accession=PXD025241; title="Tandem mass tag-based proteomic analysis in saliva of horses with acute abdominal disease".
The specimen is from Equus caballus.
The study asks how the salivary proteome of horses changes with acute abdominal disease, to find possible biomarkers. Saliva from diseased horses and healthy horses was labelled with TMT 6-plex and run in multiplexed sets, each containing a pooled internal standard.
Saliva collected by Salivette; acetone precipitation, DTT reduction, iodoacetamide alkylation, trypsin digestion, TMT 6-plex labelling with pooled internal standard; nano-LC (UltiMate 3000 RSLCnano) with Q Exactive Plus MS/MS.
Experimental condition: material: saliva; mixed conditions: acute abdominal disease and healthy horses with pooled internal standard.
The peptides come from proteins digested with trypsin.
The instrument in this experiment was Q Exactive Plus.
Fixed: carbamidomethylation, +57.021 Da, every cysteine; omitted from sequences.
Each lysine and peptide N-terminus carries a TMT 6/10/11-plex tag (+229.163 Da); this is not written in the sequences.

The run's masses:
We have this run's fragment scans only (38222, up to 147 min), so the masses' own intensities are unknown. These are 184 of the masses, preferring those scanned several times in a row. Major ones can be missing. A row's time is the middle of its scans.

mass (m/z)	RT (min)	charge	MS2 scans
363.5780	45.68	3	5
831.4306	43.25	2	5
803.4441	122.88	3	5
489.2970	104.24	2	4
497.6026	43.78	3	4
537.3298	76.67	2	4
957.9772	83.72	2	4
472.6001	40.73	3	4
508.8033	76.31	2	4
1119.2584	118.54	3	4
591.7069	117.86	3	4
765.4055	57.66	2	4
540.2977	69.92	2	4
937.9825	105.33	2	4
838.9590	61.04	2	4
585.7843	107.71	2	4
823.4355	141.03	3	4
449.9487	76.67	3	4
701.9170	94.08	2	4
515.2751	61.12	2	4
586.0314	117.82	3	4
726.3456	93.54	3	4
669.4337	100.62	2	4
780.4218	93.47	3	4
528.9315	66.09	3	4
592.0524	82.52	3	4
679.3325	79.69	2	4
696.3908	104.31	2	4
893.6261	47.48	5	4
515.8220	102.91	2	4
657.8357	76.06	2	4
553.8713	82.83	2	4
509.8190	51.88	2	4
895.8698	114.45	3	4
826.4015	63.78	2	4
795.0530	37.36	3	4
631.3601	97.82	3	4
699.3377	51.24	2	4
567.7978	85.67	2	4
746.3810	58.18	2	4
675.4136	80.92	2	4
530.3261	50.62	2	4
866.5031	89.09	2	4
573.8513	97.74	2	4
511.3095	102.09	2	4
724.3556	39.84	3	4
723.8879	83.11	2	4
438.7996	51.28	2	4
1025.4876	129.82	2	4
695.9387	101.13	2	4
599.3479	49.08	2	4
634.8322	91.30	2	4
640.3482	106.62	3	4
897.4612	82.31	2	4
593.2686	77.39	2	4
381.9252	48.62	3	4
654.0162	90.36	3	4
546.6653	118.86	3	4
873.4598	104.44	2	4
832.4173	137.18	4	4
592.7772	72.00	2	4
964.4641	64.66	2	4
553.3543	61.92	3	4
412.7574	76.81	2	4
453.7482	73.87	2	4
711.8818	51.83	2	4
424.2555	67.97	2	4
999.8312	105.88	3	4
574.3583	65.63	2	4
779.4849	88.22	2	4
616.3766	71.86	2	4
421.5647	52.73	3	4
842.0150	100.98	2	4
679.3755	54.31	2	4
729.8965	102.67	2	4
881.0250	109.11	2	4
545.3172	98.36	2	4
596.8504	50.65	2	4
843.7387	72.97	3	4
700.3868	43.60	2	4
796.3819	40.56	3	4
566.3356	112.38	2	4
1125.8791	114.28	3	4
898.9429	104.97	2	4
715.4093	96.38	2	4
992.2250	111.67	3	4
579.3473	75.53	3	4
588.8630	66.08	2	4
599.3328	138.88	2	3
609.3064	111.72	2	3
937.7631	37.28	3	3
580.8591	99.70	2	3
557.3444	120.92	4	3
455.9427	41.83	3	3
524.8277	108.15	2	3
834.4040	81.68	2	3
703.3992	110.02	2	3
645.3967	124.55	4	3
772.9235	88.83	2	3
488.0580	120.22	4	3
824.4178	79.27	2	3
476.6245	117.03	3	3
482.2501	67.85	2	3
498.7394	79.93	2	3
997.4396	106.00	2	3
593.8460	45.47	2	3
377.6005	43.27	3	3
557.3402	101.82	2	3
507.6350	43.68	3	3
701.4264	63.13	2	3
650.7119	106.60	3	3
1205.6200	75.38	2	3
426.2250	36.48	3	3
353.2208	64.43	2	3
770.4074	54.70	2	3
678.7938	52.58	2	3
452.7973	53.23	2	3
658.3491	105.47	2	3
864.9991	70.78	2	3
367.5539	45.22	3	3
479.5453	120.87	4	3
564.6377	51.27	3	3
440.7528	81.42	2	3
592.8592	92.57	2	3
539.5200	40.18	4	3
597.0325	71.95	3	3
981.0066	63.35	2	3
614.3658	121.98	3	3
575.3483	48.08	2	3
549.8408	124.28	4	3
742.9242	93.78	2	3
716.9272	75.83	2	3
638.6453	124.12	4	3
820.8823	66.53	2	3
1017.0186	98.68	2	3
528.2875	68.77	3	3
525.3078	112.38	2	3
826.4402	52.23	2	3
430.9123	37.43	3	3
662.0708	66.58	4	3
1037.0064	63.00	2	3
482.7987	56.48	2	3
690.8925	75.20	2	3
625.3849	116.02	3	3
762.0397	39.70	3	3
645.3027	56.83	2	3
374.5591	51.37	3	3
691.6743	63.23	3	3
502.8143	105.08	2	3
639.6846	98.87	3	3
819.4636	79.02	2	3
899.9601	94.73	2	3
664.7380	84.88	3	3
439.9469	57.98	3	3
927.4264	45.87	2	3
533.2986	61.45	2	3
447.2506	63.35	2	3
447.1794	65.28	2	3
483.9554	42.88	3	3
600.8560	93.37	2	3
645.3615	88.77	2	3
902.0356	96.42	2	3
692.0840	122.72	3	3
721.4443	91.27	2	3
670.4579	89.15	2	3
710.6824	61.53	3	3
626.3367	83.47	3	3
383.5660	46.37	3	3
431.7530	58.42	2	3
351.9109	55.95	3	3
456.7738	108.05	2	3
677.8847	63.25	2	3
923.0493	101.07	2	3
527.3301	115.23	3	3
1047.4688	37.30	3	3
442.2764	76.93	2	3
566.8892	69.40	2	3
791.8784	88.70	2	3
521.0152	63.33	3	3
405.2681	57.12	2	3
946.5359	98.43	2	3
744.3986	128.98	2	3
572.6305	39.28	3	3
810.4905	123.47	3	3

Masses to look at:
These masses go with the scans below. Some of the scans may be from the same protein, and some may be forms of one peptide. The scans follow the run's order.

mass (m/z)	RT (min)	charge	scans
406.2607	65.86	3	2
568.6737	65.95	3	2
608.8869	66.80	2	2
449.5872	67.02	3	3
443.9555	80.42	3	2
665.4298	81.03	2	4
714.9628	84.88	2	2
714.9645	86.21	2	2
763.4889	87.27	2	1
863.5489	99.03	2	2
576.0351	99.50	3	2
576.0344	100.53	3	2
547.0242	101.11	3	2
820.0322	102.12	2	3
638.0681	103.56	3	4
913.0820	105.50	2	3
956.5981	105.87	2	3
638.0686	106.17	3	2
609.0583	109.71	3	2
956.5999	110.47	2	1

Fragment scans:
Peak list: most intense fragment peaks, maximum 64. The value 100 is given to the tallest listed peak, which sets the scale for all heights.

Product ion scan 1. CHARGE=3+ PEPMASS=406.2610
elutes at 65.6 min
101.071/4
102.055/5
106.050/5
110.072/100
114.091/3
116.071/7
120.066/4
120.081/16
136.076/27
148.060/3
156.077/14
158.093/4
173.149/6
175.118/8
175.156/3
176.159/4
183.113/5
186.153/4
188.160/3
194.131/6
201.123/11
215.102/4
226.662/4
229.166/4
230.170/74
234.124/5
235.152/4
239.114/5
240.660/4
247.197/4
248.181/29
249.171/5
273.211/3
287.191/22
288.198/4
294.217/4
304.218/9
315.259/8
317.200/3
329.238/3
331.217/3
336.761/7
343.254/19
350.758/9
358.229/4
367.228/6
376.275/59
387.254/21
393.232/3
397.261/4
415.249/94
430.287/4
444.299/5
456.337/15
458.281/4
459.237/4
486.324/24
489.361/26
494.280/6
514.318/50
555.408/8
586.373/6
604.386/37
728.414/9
Likeliest peptide: GQVVDLK
Posterior probability: 0.99
Alternatives: none
Protein: Parotid secretory protein (Q0PMN3)
What each peak is: 376.275 = y1; 489.361 = y2; 604.386 = y3; 287.191 = b1; 415.249 = b2; 514.318 = b3; 728.414 = b5; 586.373 = y3-H2O; 387.254 = a2; 486.324 = a3; 215.102 = internal VD; 101.071 = imm(Q); 230.170 = tag ion

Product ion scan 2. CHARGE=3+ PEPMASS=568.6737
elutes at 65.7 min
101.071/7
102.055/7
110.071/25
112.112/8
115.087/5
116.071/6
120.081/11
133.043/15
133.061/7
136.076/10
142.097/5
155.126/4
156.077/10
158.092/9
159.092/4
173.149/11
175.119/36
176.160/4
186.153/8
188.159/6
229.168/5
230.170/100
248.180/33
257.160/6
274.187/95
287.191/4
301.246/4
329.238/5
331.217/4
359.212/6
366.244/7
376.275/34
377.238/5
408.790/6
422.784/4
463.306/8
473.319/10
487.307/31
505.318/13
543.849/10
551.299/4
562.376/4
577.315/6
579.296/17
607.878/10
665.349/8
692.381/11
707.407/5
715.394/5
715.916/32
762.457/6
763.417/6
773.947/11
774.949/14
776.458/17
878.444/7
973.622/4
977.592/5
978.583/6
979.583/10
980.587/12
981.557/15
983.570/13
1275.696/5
Likeliest peptide: KGSLELQTDVR
Posterior probability: 0.99
Alternatives: none
Protein: Parotid secretory protein (Q0PMN3)
What each peak is: 175.119 = y1; 274.187 = y2; 366.244 = b3^2; 422.784 = b4^2; 487.307 = b5^2; 543.849 = b6^2; 607.878 = b7^2; 715.916 = b9^2; 158.092 = y1-NH3; 257.160 = y2-NH3; 707.407 = b9-NH3^2; 101.071 = imm(Q); 102.055 = imm(E); 230.170 = tag ion

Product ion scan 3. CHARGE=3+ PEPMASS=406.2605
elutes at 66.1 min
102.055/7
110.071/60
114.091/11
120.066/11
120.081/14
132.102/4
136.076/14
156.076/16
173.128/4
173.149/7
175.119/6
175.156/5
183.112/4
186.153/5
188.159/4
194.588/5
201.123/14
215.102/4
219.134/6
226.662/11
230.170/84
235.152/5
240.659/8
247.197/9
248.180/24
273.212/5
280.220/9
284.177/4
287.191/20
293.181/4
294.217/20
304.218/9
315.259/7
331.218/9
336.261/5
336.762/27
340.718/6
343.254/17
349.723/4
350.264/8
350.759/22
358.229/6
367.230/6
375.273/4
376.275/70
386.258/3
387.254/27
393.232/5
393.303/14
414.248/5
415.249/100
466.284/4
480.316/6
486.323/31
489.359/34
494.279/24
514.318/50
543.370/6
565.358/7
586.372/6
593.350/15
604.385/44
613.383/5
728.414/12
Same precursor as scan 1. Shared peaks include scan 1's b1, b2, b3, b5, y1, y2 and y3.
Likeliest peptide: GQVVDLK
Posterior probability: 0.99
Alternatives: none
Protein: Parotid secretory protein (Q0PMN3)
What each peak is: 376.275 = y1; 489.359 = y2; 604.385 = y3; 287.191 = b1; 415.249 = b2; 514.318 = b3; 613.383 = b4; 728.414 = b5; 586.372 = y3-H2O; 387.254 = a2; 486.323 = a3; 230.170 = tag ion

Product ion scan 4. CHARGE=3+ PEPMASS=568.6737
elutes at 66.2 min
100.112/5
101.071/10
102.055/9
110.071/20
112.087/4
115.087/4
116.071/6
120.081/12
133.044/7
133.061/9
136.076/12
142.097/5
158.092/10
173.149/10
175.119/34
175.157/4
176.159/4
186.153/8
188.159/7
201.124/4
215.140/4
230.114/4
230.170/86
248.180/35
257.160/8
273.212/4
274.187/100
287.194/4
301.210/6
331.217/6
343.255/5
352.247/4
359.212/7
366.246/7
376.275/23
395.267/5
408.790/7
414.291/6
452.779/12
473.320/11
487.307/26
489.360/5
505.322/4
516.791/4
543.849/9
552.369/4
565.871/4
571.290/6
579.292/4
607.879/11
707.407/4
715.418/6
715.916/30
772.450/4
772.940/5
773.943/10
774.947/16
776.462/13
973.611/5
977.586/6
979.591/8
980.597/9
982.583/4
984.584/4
Same precursor as scan 2. Recurring here: that scan's b3^2, b5^2, b6^2, b7^2, b9^2, y1 and y2.
Likeliest peptide: KGSLELQTDVR
Posterior probability: 0.99
Alternatives: none
Protein: Parotid secretory protein (Q0PMN3)
What each peak is: 175.119 = y1; 274.187 = y2; 366.246 = b3^2; 973.611 = b5; 487.307 = b5^2; 543.849 = b6^2; 607.879 = b7^2; 715.916 = b9^2; 158.092 = y1-NH3; 257.160 = y2-NH3; 707.407 = b9-NH3^2; 101.071 = imm(Q); 102.055 = imm(E); 112.087 = imm(R-NH3); 230.170 = tag ion

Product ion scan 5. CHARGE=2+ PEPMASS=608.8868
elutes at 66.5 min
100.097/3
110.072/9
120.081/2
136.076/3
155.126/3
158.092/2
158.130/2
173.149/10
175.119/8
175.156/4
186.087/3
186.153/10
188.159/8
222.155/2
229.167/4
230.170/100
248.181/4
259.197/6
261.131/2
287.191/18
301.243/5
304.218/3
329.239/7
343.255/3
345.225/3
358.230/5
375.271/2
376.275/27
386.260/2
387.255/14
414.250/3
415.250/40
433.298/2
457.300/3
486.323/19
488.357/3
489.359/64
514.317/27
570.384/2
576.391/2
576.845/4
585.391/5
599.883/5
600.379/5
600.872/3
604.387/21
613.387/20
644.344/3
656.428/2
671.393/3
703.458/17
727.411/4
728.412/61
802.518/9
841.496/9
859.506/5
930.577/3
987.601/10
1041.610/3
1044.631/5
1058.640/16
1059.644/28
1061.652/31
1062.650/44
Same neutral mass as scan 3, in a different charge state and at about the same time. The peaks in common include scan 3's b1, b2, b3, b4, b5, y1, y2 and y3.
Likeliest peptide: GQVVDLK
Posterior probability: 0.99
Alternatives: none
Protein: Parotid secretory protein (Q0PMN3)
What each peak is: 376.275 = y1; 489.359 = y2; 604.387 = y3; 703.458 = y4; 802.518 = y5; 930.577 = y6; 287.191 = b1; 415.250 = b2; 514.317 = b3; 613.387 = b4; 728.412 = b5; 841.496 = b6; 259.197 = a1; 387.255 = a2; 486.323 = a3; 585.391 = a4; 599.883 = parent-H2O^2; 230.170 = tag ion; 600.379 = parent-H2O^2 isotope

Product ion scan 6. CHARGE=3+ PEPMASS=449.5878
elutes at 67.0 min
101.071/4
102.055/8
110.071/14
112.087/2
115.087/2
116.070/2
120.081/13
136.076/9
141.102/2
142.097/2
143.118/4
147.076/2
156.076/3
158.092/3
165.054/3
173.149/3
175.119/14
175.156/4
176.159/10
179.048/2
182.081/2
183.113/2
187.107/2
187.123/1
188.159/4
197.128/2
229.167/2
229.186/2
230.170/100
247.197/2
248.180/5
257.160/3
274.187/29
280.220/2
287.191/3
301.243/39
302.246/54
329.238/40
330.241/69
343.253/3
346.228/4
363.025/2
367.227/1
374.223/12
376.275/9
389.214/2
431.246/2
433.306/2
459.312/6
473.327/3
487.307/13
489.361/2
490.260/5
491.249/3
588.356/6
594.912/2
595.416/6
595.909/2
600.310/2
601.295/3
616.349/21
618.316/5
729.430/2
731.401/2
Compared with scan 4, the neutral mass is about 357.26 Da lighter. The peaks in common include scan 4's y1 and y2. Shifted by that mass: scan 4's b5 to 616.349 (b4 here).
Likeliest peptide: GSLELQTDVR
Posterior probability: 0.99
Alternatives: none
Protein: Parotid secretory protein (Q0PMN3)
What each peak is: 175.119 = y1; 274.187 = y2; 389.214 = y3; 490.260 = y4; 618.316 = y5; 731.401 = y6; 287.191 = b1; 374.223 = b2; 487.307 = b3; 616.349 = b4; 729.430 = b5; 158.092 = y1-NH3; 257.160 = y2-NH3; 600.310 = y5-H2O; 601.295 = y5-NH3; 346.228 = a2; 459.312 = a3; 588.356 = a4; 101.071 = imm(Q); 102.055 = imm(E); 112.087 = imm(R-NH3); 230.170 = tag ion

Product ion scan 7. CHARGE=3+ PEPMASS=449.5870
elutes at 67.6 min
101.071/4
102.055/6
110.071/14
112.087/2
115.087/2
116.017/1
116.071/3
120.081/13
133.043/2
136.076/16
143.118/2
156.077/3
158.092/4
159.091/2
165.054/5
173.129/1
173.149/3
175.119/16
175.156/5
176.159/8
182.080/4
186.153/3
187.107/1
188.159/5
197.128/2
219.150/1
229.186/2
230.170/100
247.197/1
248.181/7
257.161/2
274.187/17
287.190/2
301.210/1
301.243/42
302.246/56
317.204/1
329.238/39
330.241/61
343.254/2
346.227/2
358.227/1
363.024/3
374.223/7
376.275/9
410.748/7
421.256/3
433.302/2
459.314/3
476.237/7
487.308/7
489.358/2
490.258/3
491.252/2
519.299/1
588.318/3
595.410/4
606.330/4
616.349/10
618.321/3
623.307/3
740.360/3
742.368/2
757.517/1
Same precursor as scan 6. Recurring here: scan 6's b1, b2, b3, b4, y1, y2, y4 and y5.
Likeliest peptide: GSLELQTDVR
Posterior probability: 0.90
Alternatives: none
Protein: Parotid secretory protein (Q0PMN3)
What each peak is: 175.119 = y1; 274.187 = y2; 490.258 = y4; 618.321 = y5; 287.190 = b1; 374.223 = b2; 487.308 = b3; 616.349 = b4; 158.092 = y1-NH3; 257.161 = y2-NH3; 346.227 = a2; 459.314 = a3; 101.071 = imm(Q); 102.055 = imm(E); 112.087 = imm(R-NH3); 230.170 = tag ion

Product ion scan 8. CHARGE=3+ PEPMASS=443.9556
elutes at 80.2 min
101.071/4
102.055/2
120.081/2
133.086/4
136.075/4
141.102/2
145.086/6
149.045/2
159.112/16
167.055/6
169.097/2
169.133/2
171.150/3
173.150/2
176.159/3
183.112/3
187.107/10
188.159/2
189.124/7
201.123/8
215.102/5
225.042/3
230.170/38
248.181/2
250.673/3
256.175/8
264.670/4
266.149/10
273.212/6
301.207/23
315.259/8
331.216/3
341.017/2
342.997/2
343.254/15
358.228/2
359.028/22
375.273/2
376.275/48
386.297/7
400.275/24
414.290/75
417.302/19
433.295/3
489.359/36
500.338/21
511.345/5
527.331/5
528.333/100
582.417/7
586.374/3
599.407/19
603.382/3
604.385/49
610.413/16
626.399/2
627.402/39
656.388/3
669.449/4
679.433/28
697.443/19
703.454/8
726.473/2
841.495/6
Relative to scan 1, the neutral mass is about 113.08 Da heavier. Shared peaks include scan 1's y1, y2 and y3. Shifted by that mass: scan 1's b1 to 400.275 (b2 here), b2 to 528.333 (b3 here), b3 to 627.402 (b4 here), b5 to 841.495 (b6 here).
Likeliest peptide: IGQVVDLK
Posterior probability: 0.99
Alternatives: none
Protein: Parotid secretory protein (Q0PMN3)
What each peak is: 376.275 = y1; 489.359 = y2; 604.385 = y3; 703.454 = y4; 343.254 = b1; 400.275 = b2; 528.333 = b3; 627.402 = b4; 726.473 = b5; 841.495 = b6; 586.374 = y3-H2O; 315.259 = a1; 500.338 = a3; 599.407 = a4; 187.107 = internal VD-CO; 215.102 = internal VD; 101.071 = imm(Q); 230.170 = tag ion

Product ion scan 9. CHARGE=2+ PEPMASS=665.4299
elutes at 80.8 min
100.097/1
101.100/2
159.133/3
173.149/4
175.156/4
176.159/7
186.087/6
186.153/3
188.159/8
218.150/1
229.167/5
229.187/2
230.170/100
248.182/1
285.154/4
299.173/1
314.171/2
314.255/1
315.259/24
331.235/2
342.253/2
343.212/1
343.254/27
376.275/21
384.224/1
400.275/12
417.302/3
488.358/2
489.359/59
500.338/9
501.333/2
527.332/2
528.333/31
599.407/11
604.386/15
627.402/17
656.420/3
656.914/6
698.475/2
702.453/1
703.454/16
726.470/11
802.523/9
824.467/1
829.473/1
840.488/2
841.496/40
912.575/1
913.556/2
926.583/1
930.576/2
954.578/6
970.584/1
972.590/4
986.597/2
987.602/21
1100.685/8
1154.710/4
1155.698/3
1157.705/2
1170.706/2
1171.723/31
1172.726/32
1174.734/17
The same neutral mass as scan 8, in a different charge state. Shared peaks include that scan's b3, b4, b5, b6, y1, y2, y3 and y4.
Likeliest peptide: IGQVVDLK
Posterior probability: 0.99
Alternatives: none
Protein: Parotid secretory protein (Q0PMN3)
What each peak is: 376.275 = y1; 489.359 = y2; 604.386 = y3; 703.454 = y4; 802.523 = y5; 930.576 = y6; 987.602 = y7; 343.254 = b1; 400.275 = b2; 528.333 = b3; 627.402 = b4; 726.470 = b5; 841.496 = b6; 954.578 = b7; 912.575 = y6-H2O; 913.556 = y6-NH3; 970.584 = y7-NH3; 824.467 = b6-NH3; 315.259 = a1; 500.338 = a3; 599.407 = a4; 698.475 = a5; 926.583 = a7; 656.420 = parent-H2O^2; 656.914 = parent-NH3^2; 186.087 = internal GQ; 285.154 = internal GQV; 314.171 = internal VVD; 384.224 = internal GQVV; 230.170 = tag ion

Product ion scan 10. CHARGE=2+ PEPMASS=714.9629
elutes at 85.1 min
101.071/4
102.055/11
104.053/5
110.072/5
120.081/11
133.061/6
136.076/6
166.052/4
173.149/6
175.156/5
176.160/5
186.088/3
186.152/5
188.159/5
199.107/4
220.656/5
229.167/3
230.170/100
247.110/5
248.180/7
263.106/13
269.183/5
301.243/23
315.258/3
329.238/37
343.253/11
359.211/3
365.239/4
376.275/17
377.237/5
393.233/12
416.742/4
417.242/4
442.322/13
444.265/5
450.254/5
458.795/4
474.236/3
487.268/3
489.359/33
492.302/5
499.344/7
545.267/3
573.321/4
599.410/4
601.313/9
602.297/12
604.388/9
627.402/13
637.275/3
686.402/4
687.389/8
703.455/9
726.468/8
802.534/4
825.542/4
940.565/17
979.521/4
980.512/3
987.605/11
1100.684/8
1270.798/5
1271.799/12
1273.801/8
Relative to scan 9, this peptide measures about 99.07 Da heavier. Shared peaks include scan 9's y1, y2, y3, y4 and y7. Shifted by that mass: that scan's b1 to 442.322 (b2 here), b2 to 499.344 (b3 here), b3 to 627.402 (b4 here), b4 to 726.468 (b5 here), b5 to 825.542 (b6 here).
Likeliest peptide: VIGQVVDLK
Posterior probability: 0.99
Alternatives: none
Protein: Parotid secretory protein (Q0PMN3)
What each peak is: 376.275 = y1; 489.359 = y2; 604.388 = y3; 703.455 = y4; 987.605 = y7; 1100.684 = y8; 329.238 = b1; 442.322 = b2; 499.344 = b3; 627.402 = b4; 726.468 = b5; 825.542 = b6; 940.565 = b7; 301.243 = a1; 599.410 = a4; 101.071 = imm(Q); 230.170 = tag ion

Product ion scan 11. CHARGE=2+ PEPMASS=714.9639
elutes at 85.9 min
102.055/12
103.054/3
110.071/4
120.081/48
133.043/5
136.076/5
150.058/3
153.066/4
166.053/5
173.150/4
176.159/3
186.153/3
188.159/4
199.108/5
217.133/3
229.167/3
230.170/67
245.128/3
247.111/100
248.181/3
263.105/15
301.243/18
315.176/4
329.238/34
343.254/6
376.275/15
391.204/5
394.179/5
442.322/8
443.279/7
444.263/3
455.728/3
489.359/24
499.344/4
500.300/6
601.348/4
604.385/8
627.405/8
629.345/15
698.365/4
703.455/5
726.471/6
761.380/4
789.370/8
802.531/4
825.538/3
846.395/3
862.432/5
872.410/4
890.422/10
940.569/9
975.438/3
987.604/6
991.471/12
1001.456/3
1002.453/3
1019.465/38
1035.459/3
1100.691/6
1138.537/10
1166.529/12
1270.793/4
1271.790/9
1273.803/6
Same precursor as scan 10. Shared peaks include scan 10's b6, b7, y1, y2, y3, y4, y7 and y8.
Likeliest peptide: VIGQVVDLK
Posterior probability: 0.99
Alternatives: none
Protein: Parotid secretory protein (Q0PMN3)
What each peak is: 376.275 = y1; 489.359 = y2; 604.385 = y3; 703.455 = y4; 802.531 = y5; 987.604 = y7; 1100.691 = y8; 329.238 = b1; 442.322 = b2; 499.344 = b3; 627.405 = b4; 726.471 = b5; 825.538 = b6; 940.569 = b7; 301.243 = a1; 230.170 = tag ion

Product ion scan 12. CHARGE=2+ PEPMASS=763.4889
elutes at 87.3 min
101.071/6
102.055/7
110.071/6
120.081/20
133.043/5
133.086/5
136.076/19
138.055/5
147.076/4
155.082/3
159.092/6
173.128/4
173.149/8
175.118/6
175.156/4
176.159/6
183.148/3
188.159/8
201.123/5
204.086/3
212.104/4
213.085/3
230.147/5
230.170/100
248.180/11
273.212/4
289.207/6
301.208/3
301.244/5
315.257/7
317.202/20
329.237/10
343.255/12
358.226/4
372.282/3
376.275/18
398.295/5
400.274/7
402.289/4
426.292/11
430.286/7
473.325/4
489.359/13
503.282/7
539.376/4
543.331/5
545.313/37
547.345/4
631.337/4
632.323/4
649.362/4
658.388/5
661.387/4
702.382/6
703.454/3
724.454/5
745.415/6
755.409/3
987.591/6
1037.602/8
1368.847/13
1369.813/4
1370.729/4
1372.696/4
Compared with scan 11, the neutral mass is about 97.05 Da heavier. The peaks in common include that scan's y1, y2 and y4. Moved by the same mass: that scan's b1 to 426.292 (b2 here), b2 to 539.376 (b3 here), b4 to 724.454 (b5 here).
Likeliest peptide: PVIGQVVDLK
Posterior probability: 0.85
Alternatives: something else - 0.15
Protein: Parotid secretory protein (Q0PMN3)
What each peak is: 376.275 = y1; 489.359 = y2; 703.454 = y4; 426.292 = b2; 539.376 = b3; 724.454 = b5; 398.295 = a2; 101.071 = imm(Q); 230.170 = tag ion

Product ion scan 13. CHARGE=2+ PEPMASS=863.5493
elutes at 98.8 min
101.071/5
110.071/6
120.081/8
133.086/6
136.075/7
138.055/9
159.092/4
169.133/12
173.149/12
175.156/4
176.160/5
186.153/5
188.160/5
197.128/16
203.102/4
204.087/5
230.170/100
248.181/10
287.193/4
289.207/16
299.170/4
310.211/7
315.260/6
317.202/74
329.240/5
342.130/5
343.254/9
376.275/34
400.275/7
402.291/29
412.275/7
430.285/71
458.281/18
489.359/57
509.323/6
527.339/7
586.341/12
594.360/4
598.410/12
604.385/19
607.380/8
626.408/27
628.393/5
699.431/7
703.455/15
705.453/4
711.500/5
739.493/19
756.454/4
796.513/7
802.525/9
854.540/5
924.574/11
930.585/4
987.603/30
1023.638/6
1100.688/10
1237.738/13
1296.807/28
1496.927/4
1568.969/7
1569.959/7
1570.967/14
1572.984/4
Relative to scan 12, this peptide measures about 200.12 Da heavier. Shared peaks include that scan's y1, y2 and y4. Shifted by that mass: that scan's b2 to 626.408 (b4 here), b3 to 739.493 (b5 here), b5 to 924.574 (b7 here).
Likeliest peptide: SLPVIGQVVDLK
Posterior probability: 0.99
Alternatives: none
Protein: Parotid secretory protein (Q0PMN3)
What each peak is: 376.275 = y1; 489.359 = y2; 604.385 = y3; 703.455 = y4; 802.525 = y5; 930.585 = y6; 987.603 = y7; 1100.688 = y8; 1296.807 = y10; 705.453 = y11^2; 317.202 = b1; 430.285 = b2; 527.339 = b3; 626.408 = b4; 739.493 = b5; 796.513 = b6; 924.574 = b7; 1023.638 = b8; 1237.738 = b10; 412.275 = b2-H2O; 509.323 = b3-H2O; 289.207 = a1; 402.291 = a2; 598.410 = a4; 711.500 = a5; 854.540 = parent-H2O^2; 169.133 = internal PV-CO; 197.128 = internal PV; 299.170 = internal IGQ; 310.211 = internal LPV; 594.360 = internal PVIGQV; 101.071 = imm(Q); 230.170 = tag ion

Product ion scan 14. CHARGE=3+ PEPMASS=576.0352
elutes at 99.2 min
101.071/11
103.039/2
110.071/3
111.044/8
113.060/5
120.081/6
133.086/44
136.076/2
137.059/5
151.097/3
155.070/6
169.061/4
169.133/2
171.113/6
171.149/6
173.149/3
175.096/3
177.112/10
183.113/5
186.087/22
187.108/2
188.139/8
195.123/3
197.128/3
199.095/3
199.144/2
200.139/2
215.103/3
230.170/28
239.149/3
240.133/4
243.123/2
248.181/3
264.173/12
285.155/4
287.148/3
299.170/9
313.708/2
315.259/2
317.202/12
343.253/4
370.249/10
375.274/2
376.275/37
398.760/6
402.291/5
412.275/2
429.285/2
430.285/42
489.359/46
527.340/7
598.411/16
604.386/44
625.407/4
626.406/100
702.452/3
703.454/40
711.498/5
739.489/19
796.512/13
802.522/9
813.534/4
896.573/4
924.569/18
The same neutral mass as scan 13, at another charge and at about the same time. The peaks in common include that scan's b5, b6, b7, y1, y2, y3, y4 and y5.
Likeliest peptide: SLPVIGQVVDLK
Posterior probability: 0.99
Alternatives: none
Protein: Parotid secretory protein (Q0PMN3)
What each peak is: 376.275 = y1; 489.359 = y2; 604.386 = y3; 703.454 = y4; 802.522 = y5; 317.202 = b1; 430.285 = b2; 527.340 = b3; 626.406 = b4; 739.489 = b5; 796.512 = b6; 924.569 = b7; 412.275 = b2-H2O; 402.291 = a2; 598.411 = a4; 711.498 = a5; 896.573 = a7; 169.133 = internal PV-CO; 171.113 = internal IG; 171.149 = internal VV-CO; 186.087 = internal GQ; 187.108 = internal VD-CO; 197.128 = internal PV; 199.144 = internal VV; 215.103 = internal VD; 285.155 = internal GQV; 299.170 = internal IGQ; 101.071 = imm(Q); 230.170 = tag ion

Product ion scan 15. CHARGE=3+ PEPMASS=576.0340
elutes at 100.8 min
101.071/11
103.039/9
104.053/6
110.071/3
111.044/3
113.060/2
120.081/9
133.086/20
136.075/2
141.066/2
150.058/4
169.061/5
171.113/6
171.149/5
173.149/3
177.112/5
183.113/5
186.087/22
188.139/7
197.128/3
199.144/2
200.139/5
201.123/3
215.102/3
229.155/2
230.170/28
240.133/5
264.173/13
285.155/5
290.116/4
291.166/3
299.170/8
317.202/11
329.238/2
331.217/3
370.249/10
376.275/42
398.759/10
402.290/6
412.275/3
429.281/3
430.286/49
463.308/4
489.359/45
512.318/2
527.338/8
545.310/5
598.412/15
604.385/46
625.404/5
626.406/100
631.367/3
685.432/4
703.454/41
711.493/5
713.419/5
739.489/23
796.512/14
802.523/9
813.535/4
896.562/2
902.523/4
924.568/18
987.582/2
The same precursor as scan 14, but 2 min later. Shared peaks include scan 14's b5, b6, b7, y1, y2, y3, y4 and y5.
Likeliest peptide: SLPVIGQVVDLK
Posterior probability: 0.99
Alternatives: none
Protein: Parotid secretory protein (Q0PMN3)
What each peak is: 376.275 = y1; 489.359 = y2; 604.385 = y3; 703.454 = y4; 802.523 = y5; 317.202 = b1; 430.286 = b2; 527.338 = b3; 626.406 = b4; 739.489 = b5; 796.512 = b6; 924.568 = b7; 412.275 = b2-H2O; 402.290 = a2; 598.412 = a4; 711.493 = a5; 171.113 = internal IG; 171.149 = internal VV-CO; 186.087 = internal GQ; 197.128 = internal PV; 199.144 = internal VV; 215.102 = internal VD; 285.155 = internal GQV; 299.170 = internal IGQ; 101.071 = imm(Q); 230.170 = tag ion

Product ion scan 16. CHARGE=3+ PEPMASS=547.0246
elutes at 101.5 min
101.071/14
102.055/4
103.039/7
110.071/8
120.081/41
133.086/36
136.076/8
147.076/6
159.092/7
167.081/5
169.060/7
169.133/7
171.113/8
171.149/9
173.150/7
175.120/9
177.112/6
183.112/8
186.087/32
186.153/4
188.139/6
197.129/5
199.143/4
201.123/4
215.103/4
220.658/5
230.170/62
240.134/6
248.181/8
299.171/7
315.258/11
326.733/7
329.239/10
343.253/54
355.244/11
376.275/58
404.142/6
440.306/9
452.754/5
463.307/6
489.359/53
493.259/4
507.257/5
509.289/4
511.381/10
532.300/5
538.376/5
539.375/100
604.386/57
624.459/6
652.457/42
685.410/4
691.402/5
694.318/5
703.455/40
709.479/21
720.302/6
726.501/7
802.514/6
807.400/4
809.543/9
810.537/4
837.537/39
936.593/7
Against scan 15, the neutral mass is about 87.03 Da lighter. Shared peaks include scan 15's y1, y2, y3, y4 and y5. Moved by the same mass: that scan's b2 to 343.253 (b1 here), b3 to 440.306 (b2 here), b4 to 539.375 (b3 here), b5 to 652.457 (b4 here), b6 to 709.479 (b5 here).
Likeliest peptide: LPVIGQVVDLK
Posterior probability: 0.99
Alternatives: none
Protein: Parotid secretory protein (Q0PMN3)
What each peak is: 376.275 = y1; 489.359 = y2; 604.386 = y3; 703.455 = y4; 802.514 = y5; 343.253 = b1; 440.306 = b2; 539.375 = b3; 652.457 = b4; 709.479 = b5; 837.537 = b6; 315.258 = a1; 511.381 = a3; 624.459 = a4; 809.543 = a6; 169.133 = internal PV-CO; 171.113 = internal IG; 171.149 = internal VV-CO; 186.087 = internal GQ; 197.129 = internal PV; 199.143 = internal VV; 215.103 = internal VD; 299.171 = internal IGQ; 101.071 = imm(Q); 230.170 = tag ion

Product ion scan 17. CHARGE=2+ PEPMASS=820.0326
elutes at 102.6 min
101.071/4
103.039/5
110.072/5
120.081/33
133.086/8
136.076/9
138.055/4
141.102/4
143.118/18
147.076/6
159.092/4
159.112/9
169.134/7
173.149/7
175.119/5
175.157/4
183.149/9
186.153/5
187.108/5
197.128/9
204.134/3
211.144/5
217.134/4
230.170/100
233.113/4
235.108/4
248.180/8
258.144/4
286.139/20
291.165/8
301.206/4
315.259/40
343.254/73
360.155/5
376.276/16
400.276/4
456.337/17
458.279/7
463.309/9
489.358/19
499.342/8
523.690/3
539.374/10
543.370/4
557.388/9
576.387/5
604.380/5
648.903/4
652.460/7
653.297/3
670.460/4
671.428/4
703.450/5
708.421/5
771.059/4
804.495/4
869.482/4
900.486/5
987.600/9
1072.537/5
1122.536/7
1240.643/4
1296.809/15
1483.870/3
The same neutral mass as scan 16, at another charge. Shared peaks include that scan's b1, b3, b4, y1, y2, y3 and y4.
Likeliest peptide: LPVIGQVVDLK
Posterior probability: 0.99
Alternatives: none
Protein: Parotid secretory protein (Q0PMN3)
What each peak is: 376.276 = y1; 489.358 = y2; 604.380 = y3; 703.450 = y4; 987.600 = y7; 1296.809 = y10; 648.903 = y10^2; 343.254 = b1; 539.374 = b3; 652.460 = b4; 315.259 = a1; 101.071 = imm(Q); 230.170 = tag ion

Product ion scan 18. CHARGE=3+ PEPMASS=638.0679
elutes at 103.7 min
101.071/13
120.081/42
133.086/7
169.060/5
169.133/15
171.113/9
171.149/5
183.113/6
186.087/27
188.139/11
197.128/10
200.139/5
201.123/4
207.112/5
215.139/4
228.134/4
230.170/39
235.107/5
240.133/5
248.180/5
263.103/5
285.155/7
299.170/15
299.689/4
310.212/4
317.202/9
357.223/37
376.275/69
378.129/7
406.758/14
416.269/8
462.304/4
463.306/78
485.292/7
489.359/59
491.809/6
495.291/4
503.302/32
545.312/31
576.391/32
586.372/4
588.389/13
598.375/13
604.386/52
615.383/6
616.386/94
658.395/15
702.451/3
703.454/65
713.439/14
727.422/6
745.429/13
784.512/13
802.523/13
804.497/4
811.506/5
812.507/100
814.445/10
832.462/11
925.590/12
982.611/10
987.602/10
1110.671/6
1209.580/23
Relative to scan 13, this peptide measures about 186.10 Da heavier. Recurring here: that scan's b1, y1, y2, y3, y4, y5 and y7. Shifted by that mass: that scan's b2 to 616.386 (b4 here), b3 to 713.439 (b5 here), b4 to 812.507 (b6 here), b5 to 925.590 (b7 here), b6 to 982.611 (b8 here).
Likeliest peptide: SVSLPVIGQVVDLK
Posterior probability: 0.99
Alternatives: none
Protein: Parotid secretory protein (Q0PMN3)
What each peak is: 376.275 = y1; 489.359 = y2; 604.386 = y3; 703.454 = y4; 802.523 = y5; 987.602 = y7; 317.202 = b1; 416.269 = b2; 503.302 = b3; 616.386 = b4; 713.439 = b5; 812.507 = b6; 925.590 = b7; 982.611 = b8; 1110.671 = b9; 586.372 = y3-H2O; 784.512 = y5-H2O; 485.292 = b3-H2O; 598.375 = b4-H2O; 588.389 = a4; 169.133 = internal PV-CO; 171.113 = internal IG; 183.113 = internal SL-H2O; 186.087 = internal GQ; 197.128 = internal PV; 200.139 = internal QV-CO; 201.123 = internal SL; 228.134 = internal QV; 285.155 = internal GQV; 299.170 = internal IGQ; 310.212 = internal LPV; 495.291 = internal PVIGQ; 101.071 = imm(Q); 230.170 = tag ion

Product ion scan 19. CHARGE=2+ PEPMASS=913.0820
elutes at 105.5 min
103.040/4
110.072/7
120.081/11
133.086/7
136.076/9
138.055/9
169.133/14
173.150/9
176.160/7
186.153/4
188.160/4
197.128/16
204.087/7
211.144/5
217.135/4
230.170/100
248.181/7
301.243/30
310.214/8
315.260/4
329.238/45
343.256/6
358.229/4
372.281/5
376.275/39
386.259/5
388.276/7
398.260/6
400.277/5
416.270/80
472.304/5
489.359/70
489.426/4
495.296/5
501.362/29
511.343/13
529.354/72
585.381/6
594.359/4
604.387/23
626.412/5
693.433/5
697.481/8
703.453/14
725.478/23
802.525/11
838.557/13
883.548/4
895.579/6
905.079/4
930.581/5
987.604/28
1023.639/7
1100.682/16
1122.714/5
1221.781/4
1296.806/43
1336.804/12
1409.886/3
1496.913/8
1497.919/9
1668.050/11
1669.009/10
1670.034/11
Compared with scan 18, the neutral mass is about 87.03 Da lighter. Shared peaks include that scan's y1, y2, y3, y4, y5 and y7. Moved by the same mass: scan 18's b2 to 329.238 (b1 here), b3 to 416.270 (b2 here), b4 to 529.354 (b3 here), b5 to 626.412 (b4 here), b6 to 725.478 (b5 here).
Likeliest peptide: VSLPVIGQVVDLK
Posterior probability: 0.99
Alternatives: none
Protein: Parotid secretory protein (Q0PMN3)
What each peak is: 376.275 = y1; 489.359 = y2; 604.387 = y3; 703.453 = y4; 802.525 = y5; 930.581 = y6; 987.604 = y7; 1100.682 = y8; 1296.806 = y10; 1409.886 = y11; 1496.913 = y12; 329.238 = b1; 416.270 = b2; 529.354 = b3; 626.412 = b4; 725.478 = b5; 838.557 = b6; 895.579 = b7; 1023.639 = b8; 1122.714 = b9; 1221.781 = b10; 1336.804 = b11; 398.260 = b2-H2O; 511.343 = b3-H2O; 301.243 = a1; 388.276 = a2; 501.362 = a3; 697.481 = a5; 169.133 = internal PV-CO; 197.128 = internal PV; 211.144 = internal LP; 310.214 = internal LPV; 495.296 = internal PVIGQ; 594.359 = internal PVIGQV; 230.170 = tag ion; 1497.919 = y12 isotope

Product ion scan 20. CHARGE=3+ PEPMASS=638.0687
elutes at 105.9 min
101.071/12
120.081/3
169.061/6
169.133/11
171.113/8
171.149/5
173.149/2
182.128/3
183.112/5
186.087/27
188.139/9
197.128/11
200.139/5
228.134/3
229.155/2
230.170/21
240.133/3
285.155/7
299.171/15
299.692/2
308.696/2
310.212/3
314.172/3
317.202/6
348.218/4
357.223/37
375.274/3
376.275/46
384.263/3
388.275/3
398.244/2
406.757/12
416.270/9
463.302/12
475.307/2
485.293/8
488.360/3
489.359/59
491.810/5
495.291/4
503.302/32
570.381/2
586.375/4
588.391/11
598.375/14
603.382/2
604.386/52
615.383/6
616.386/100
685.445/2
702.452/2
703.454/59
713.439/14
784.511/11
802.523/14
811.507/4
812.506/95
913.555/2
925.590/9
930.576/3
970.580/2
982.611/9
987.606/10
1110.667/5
The same precursor as scan 18, but 2 min later. The peaks in common include that scan's b8, b9, y1, y2, y3, y4, y5 and y7.
Likeliest peptide: SVSLPVIGQVVDLK
Posterior probability: 0.99
Alternatives: none
Protein: Parotid secretory protein (Q0PMN3)
What each peak is: 376.275 = y1; 489.359 = y2; 604.386 = y3; 703.454 = y4; 802.523 = y5; 930.576 = y6; 987.606 = y7; 317.202 = b1; 416.270 = b2; 503.302 = b3; 616.386 = b4; 713.439 = b5; 812.506 = b6; 925.590 = b7; 982.611 = b8; 1110.667 = b9; 586.375 = y3-H2O; 685.445 = y4-H2O; 784.511 = y5-H2O; 913.555 = y6-NH3; 970.580 = y7-NH3; 485.293 = b3-H2O; 598.375 = b4-H2O; 388.275 = a2; 475.307 = a3; 588.391 = a4; 169.133 = internal PV-CO; 171.113 = internal IG; 186.087 = internal GQ; 197.128 = internal PV; 200.139 = internal QV-CO; 228.134 = internal QV; 285.155 = internal GQV; 299.171 = internal IGQ; 310.212 = internal LPV; 314.172 = internal VVD; 495.291 = internal PVIGQ; 101.071 = imm(Q); 230.170 = tag ion

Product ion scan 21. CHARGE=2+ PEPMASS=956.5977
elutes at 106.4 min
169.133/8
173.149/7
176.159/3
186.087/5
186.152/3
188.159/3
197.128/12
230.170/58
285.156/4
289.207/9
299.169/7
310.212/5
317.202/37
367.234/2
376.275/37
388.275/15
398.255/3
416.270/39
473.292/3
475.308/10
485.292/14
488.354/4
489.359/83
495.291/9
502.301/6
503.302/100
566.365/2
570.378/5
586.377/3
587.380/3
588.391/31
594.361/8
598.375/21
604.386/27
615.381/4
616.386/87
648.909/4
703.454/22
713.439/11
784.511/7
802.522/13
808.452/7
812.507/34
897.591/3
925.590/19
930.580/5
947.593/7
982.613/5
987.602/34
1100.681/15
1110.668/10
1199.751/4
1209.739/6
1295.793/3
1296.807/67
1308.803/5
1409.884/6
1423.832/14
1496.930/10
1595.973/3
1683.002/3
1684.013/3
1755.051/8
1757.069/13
Same neutral mass as scan 18, at another charge, but 3 min later. Recurring here: scan 18's b8, b9, y1, y2, y3, y4, y5 and y7.
Likeliest peptide: SVSLPVIGQVVDLK
Posterior probability: 0.99
Alternatives: none
Protein: Parotid secretory protein (Q0PMN3)
What each peak is: 376.275 = y1; 489.359 = y2; 604.386 = y3; 703.454 = y4; 802.522 = y5; 930.580 = y6; 987.602 = y7; 1100.681 = y8; 1199.751 = y9; 1296.807 = y10; 648.909 = y10^2; 1409.884 = y11; 1496.930 = y12; 317.202 = b1; 416.270 = b2; 503.302 = b3; 616.386 = b4; 713.439 = b5; 812.507 = b6; 925.590 = b7; 982.613 = b8; 1110.668 = b9; 1209.739 = b10; 1308.803 = b11; 1423.832 = b12; 586.377 = y3-H2O; 784.511 = y5-H2O; 485.292 = b3-H2O; 598.375 = b4-H2O; 289.207 = a1; 388.275 = a2; 475.308 = a3; 588.391 = a4; 897.591 = a7; 947.593 = parent-H2O^2; 169.133 = internal PV-CO; 186.087 = internal GQ; 197.128 = internal PV; 285.156 = internal GQV; 299.169 = internal IGQ; 310.212 = internal LPV; 367.234 = internal PVIG; 495.291 = internal PVIGQ; 594.361 = internal PVIGQV; 230.170 = tag ion

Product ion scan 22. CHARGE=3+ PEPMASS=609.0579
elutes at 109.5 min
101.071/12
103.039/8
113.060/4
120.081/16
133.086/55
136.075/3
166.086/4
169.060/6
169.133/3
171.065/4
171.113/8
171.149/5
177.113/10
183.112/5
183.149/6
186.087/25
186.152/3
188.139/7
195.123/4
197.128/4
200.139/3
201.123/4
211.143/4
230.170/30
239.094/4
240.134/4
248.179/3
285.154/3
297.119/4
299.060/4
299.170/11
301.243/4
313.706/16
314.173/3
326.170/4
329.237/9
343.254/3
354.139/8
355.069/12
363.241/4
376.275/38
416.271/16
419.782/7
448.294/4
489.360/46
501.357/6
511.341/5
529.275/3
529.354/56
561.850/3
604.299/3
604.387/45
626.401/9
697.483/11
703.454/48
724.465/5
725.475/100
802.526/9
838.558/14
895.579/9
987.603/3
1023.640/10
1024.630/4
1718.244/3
The same neutral mass as scan 19, in a different charge state, but 4 min later. Recurring here: scan 19's b7, b8, y1, y2, y3, y4, y5 and y7.
Likeliest peptide: VSLPVIGQVVDLK
Posterior probability: 0.99
Alternatives: none
Protein: Parotid secretory protein (Q0PMN3)
What each peak is: 376.275 = y1; 489.360 = y2; 604.387 = y3; 703.454 = y4; 802.526 = y5; 987.603 = y7; 329.237 = b1; 416.271 = b2; 529.354 = b3; 626.401 = b4; 725.475 = b5; 838.558 = b6; 895.579 = b7; 1023.640 = b8; 511.341 = b3-H2O; 301.243 = a1; 501.357 = a3; 697.483 = a5; 169.133 = internal PV-CO; 171.113 = internal IG; 183.112 = internal SL-H2O; 183.149 = internal LP-CO; 186.087 = internal GQ; 197.128 = internal PV; 201.123 = internal SL; 211.143 = internal LP; 285.154 = internal GQV; 299.170 = internal IGQ; 314.173 = internal VVD; 101.071 = imm(Q); 230.170 = tag ion

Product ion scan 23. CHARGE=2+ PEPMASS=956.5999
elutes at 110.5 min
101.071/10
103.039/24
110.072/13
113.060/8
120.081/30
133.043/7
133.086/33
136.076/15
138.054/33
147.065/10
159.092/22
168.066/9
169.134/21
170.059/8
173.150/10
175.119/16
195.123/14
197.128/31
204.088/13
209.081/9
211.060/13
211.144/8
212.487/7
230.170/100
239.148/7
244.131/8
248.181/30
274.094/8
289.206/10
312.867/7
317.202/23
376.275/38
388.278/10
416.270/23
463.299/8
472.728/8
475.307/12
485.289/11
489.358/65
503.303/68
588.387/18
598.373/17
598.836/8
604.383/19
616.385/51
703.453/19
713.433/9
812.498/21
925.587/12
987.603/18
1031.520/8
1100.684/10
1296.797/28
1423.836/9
Same neutral mass as scan 20, at another charge, but 5 min later. Shared peaks include that scan's b5, b6, b7, y1, y2, y3, y4 and y7.
Likeliest peptide: SVSLPVIGQVVDLK
Posterior probability: 0.99
Alternatives: none
Protein: Parotid secretory protein (Q0PMN3)
What each peak is: 376.275 = y1; 489.358 = y2; 604.383 = y3; 703.453 = y4; 987.603 = y7; 1100.684 = y8; 1296.797 = y10; 317.202 = b1; 416.270 = b2; 503.303 = b3; 616.385 = b4; 713.433 = b5; 812.498 = b6; 925.587 = b7; 1423.836 = b12; 485.289 = b3-H2O; 598.373 = b4-H2O; 289.206 = a1; 388.278 = a2; 475.307 = a3; 588.387 = a4; 169.134 = internal PV-CO; 197.128 = internal PV; 211.144 = internal LP; 101.071 = imm(Q); 230.170 = tag ion

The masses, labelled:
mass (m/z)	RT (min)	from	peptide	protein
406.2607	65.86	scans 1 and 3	GQVVDLK	Parotid secretory protein (Q0PMN3)
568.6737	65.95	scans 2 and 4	KGSLELQTDVR	Parotid secretory protein (Q0PMN3)
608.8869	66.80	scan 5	GQVVDLK	Parotid secretory protein (Q0PMN3)
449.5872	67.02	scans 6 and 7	GSLELQTDVR	Parotid secretory protein (Q0PMN3)
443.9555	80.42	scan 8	IGQVVDLK	Parotid secretory protein (Q0PMN3)
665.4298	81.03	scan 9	IGQVVDLK	Parotid secretory protein (Q0PMN3)
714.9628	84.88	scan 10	VIGQVVDLK	Parotid secretory protein (Q0PMN3)
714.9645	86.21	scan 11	VIGQVVDLK	Parotid secretory protein (Q0PMN3)
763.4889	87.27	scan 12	PVIGQVVDLK	Parotid secretory protein (Q0PMN3)
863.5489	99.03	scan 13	SLPVIGQVVDLK	Parotid secretory protein (Q0PMN3)
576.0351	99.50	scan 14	SLPVIGQVVDLK	Parotid secretory protein (Q0PMN3)
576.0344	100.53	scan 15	SLPVIGQVVDLK	Parotid secretory protein (Q0PMN3)
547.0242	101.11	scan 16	LPVIGQVVDLK	Parotid secretory protein (Q0PMN3)
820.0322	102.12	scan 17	LPVIGQVVDLK	Parotid secretory protein (Q0PMN3)
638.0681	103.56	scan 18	SVSLPVIGQVVDLK	Parotid secretory protein (Q0PMN3)
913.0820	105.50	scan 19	VSLPVIGQVVDLK	Parotid secretory protein (Q0PMN3)
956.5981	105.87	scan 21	SVSLPVIGQVVDLK	Parotid secretory protein (Q0PMN3)
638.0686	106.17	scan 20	SVSLPVIGQVVDLK	Parotid secretory protein (Q0PMN3)
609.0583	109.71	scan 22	VSLPVIGQVVDLK	Parotid secretory protein (Q0PMN3)
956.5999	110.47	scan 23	SVSLPVIGQVVDLK	Parotid secretory protein (Q0PMN3)

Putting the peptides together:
- Scans 1, 2, 3, 4, 5, 6, 7, 8, 9, 10, 11, 12, 13, 14, 15, 16, 17, 18, 19, 20, 21, 22 and 23: 10 peptides of Parotid secretory protein (Q0PMN3). These scans cover residues 134-157 of its 249 residues.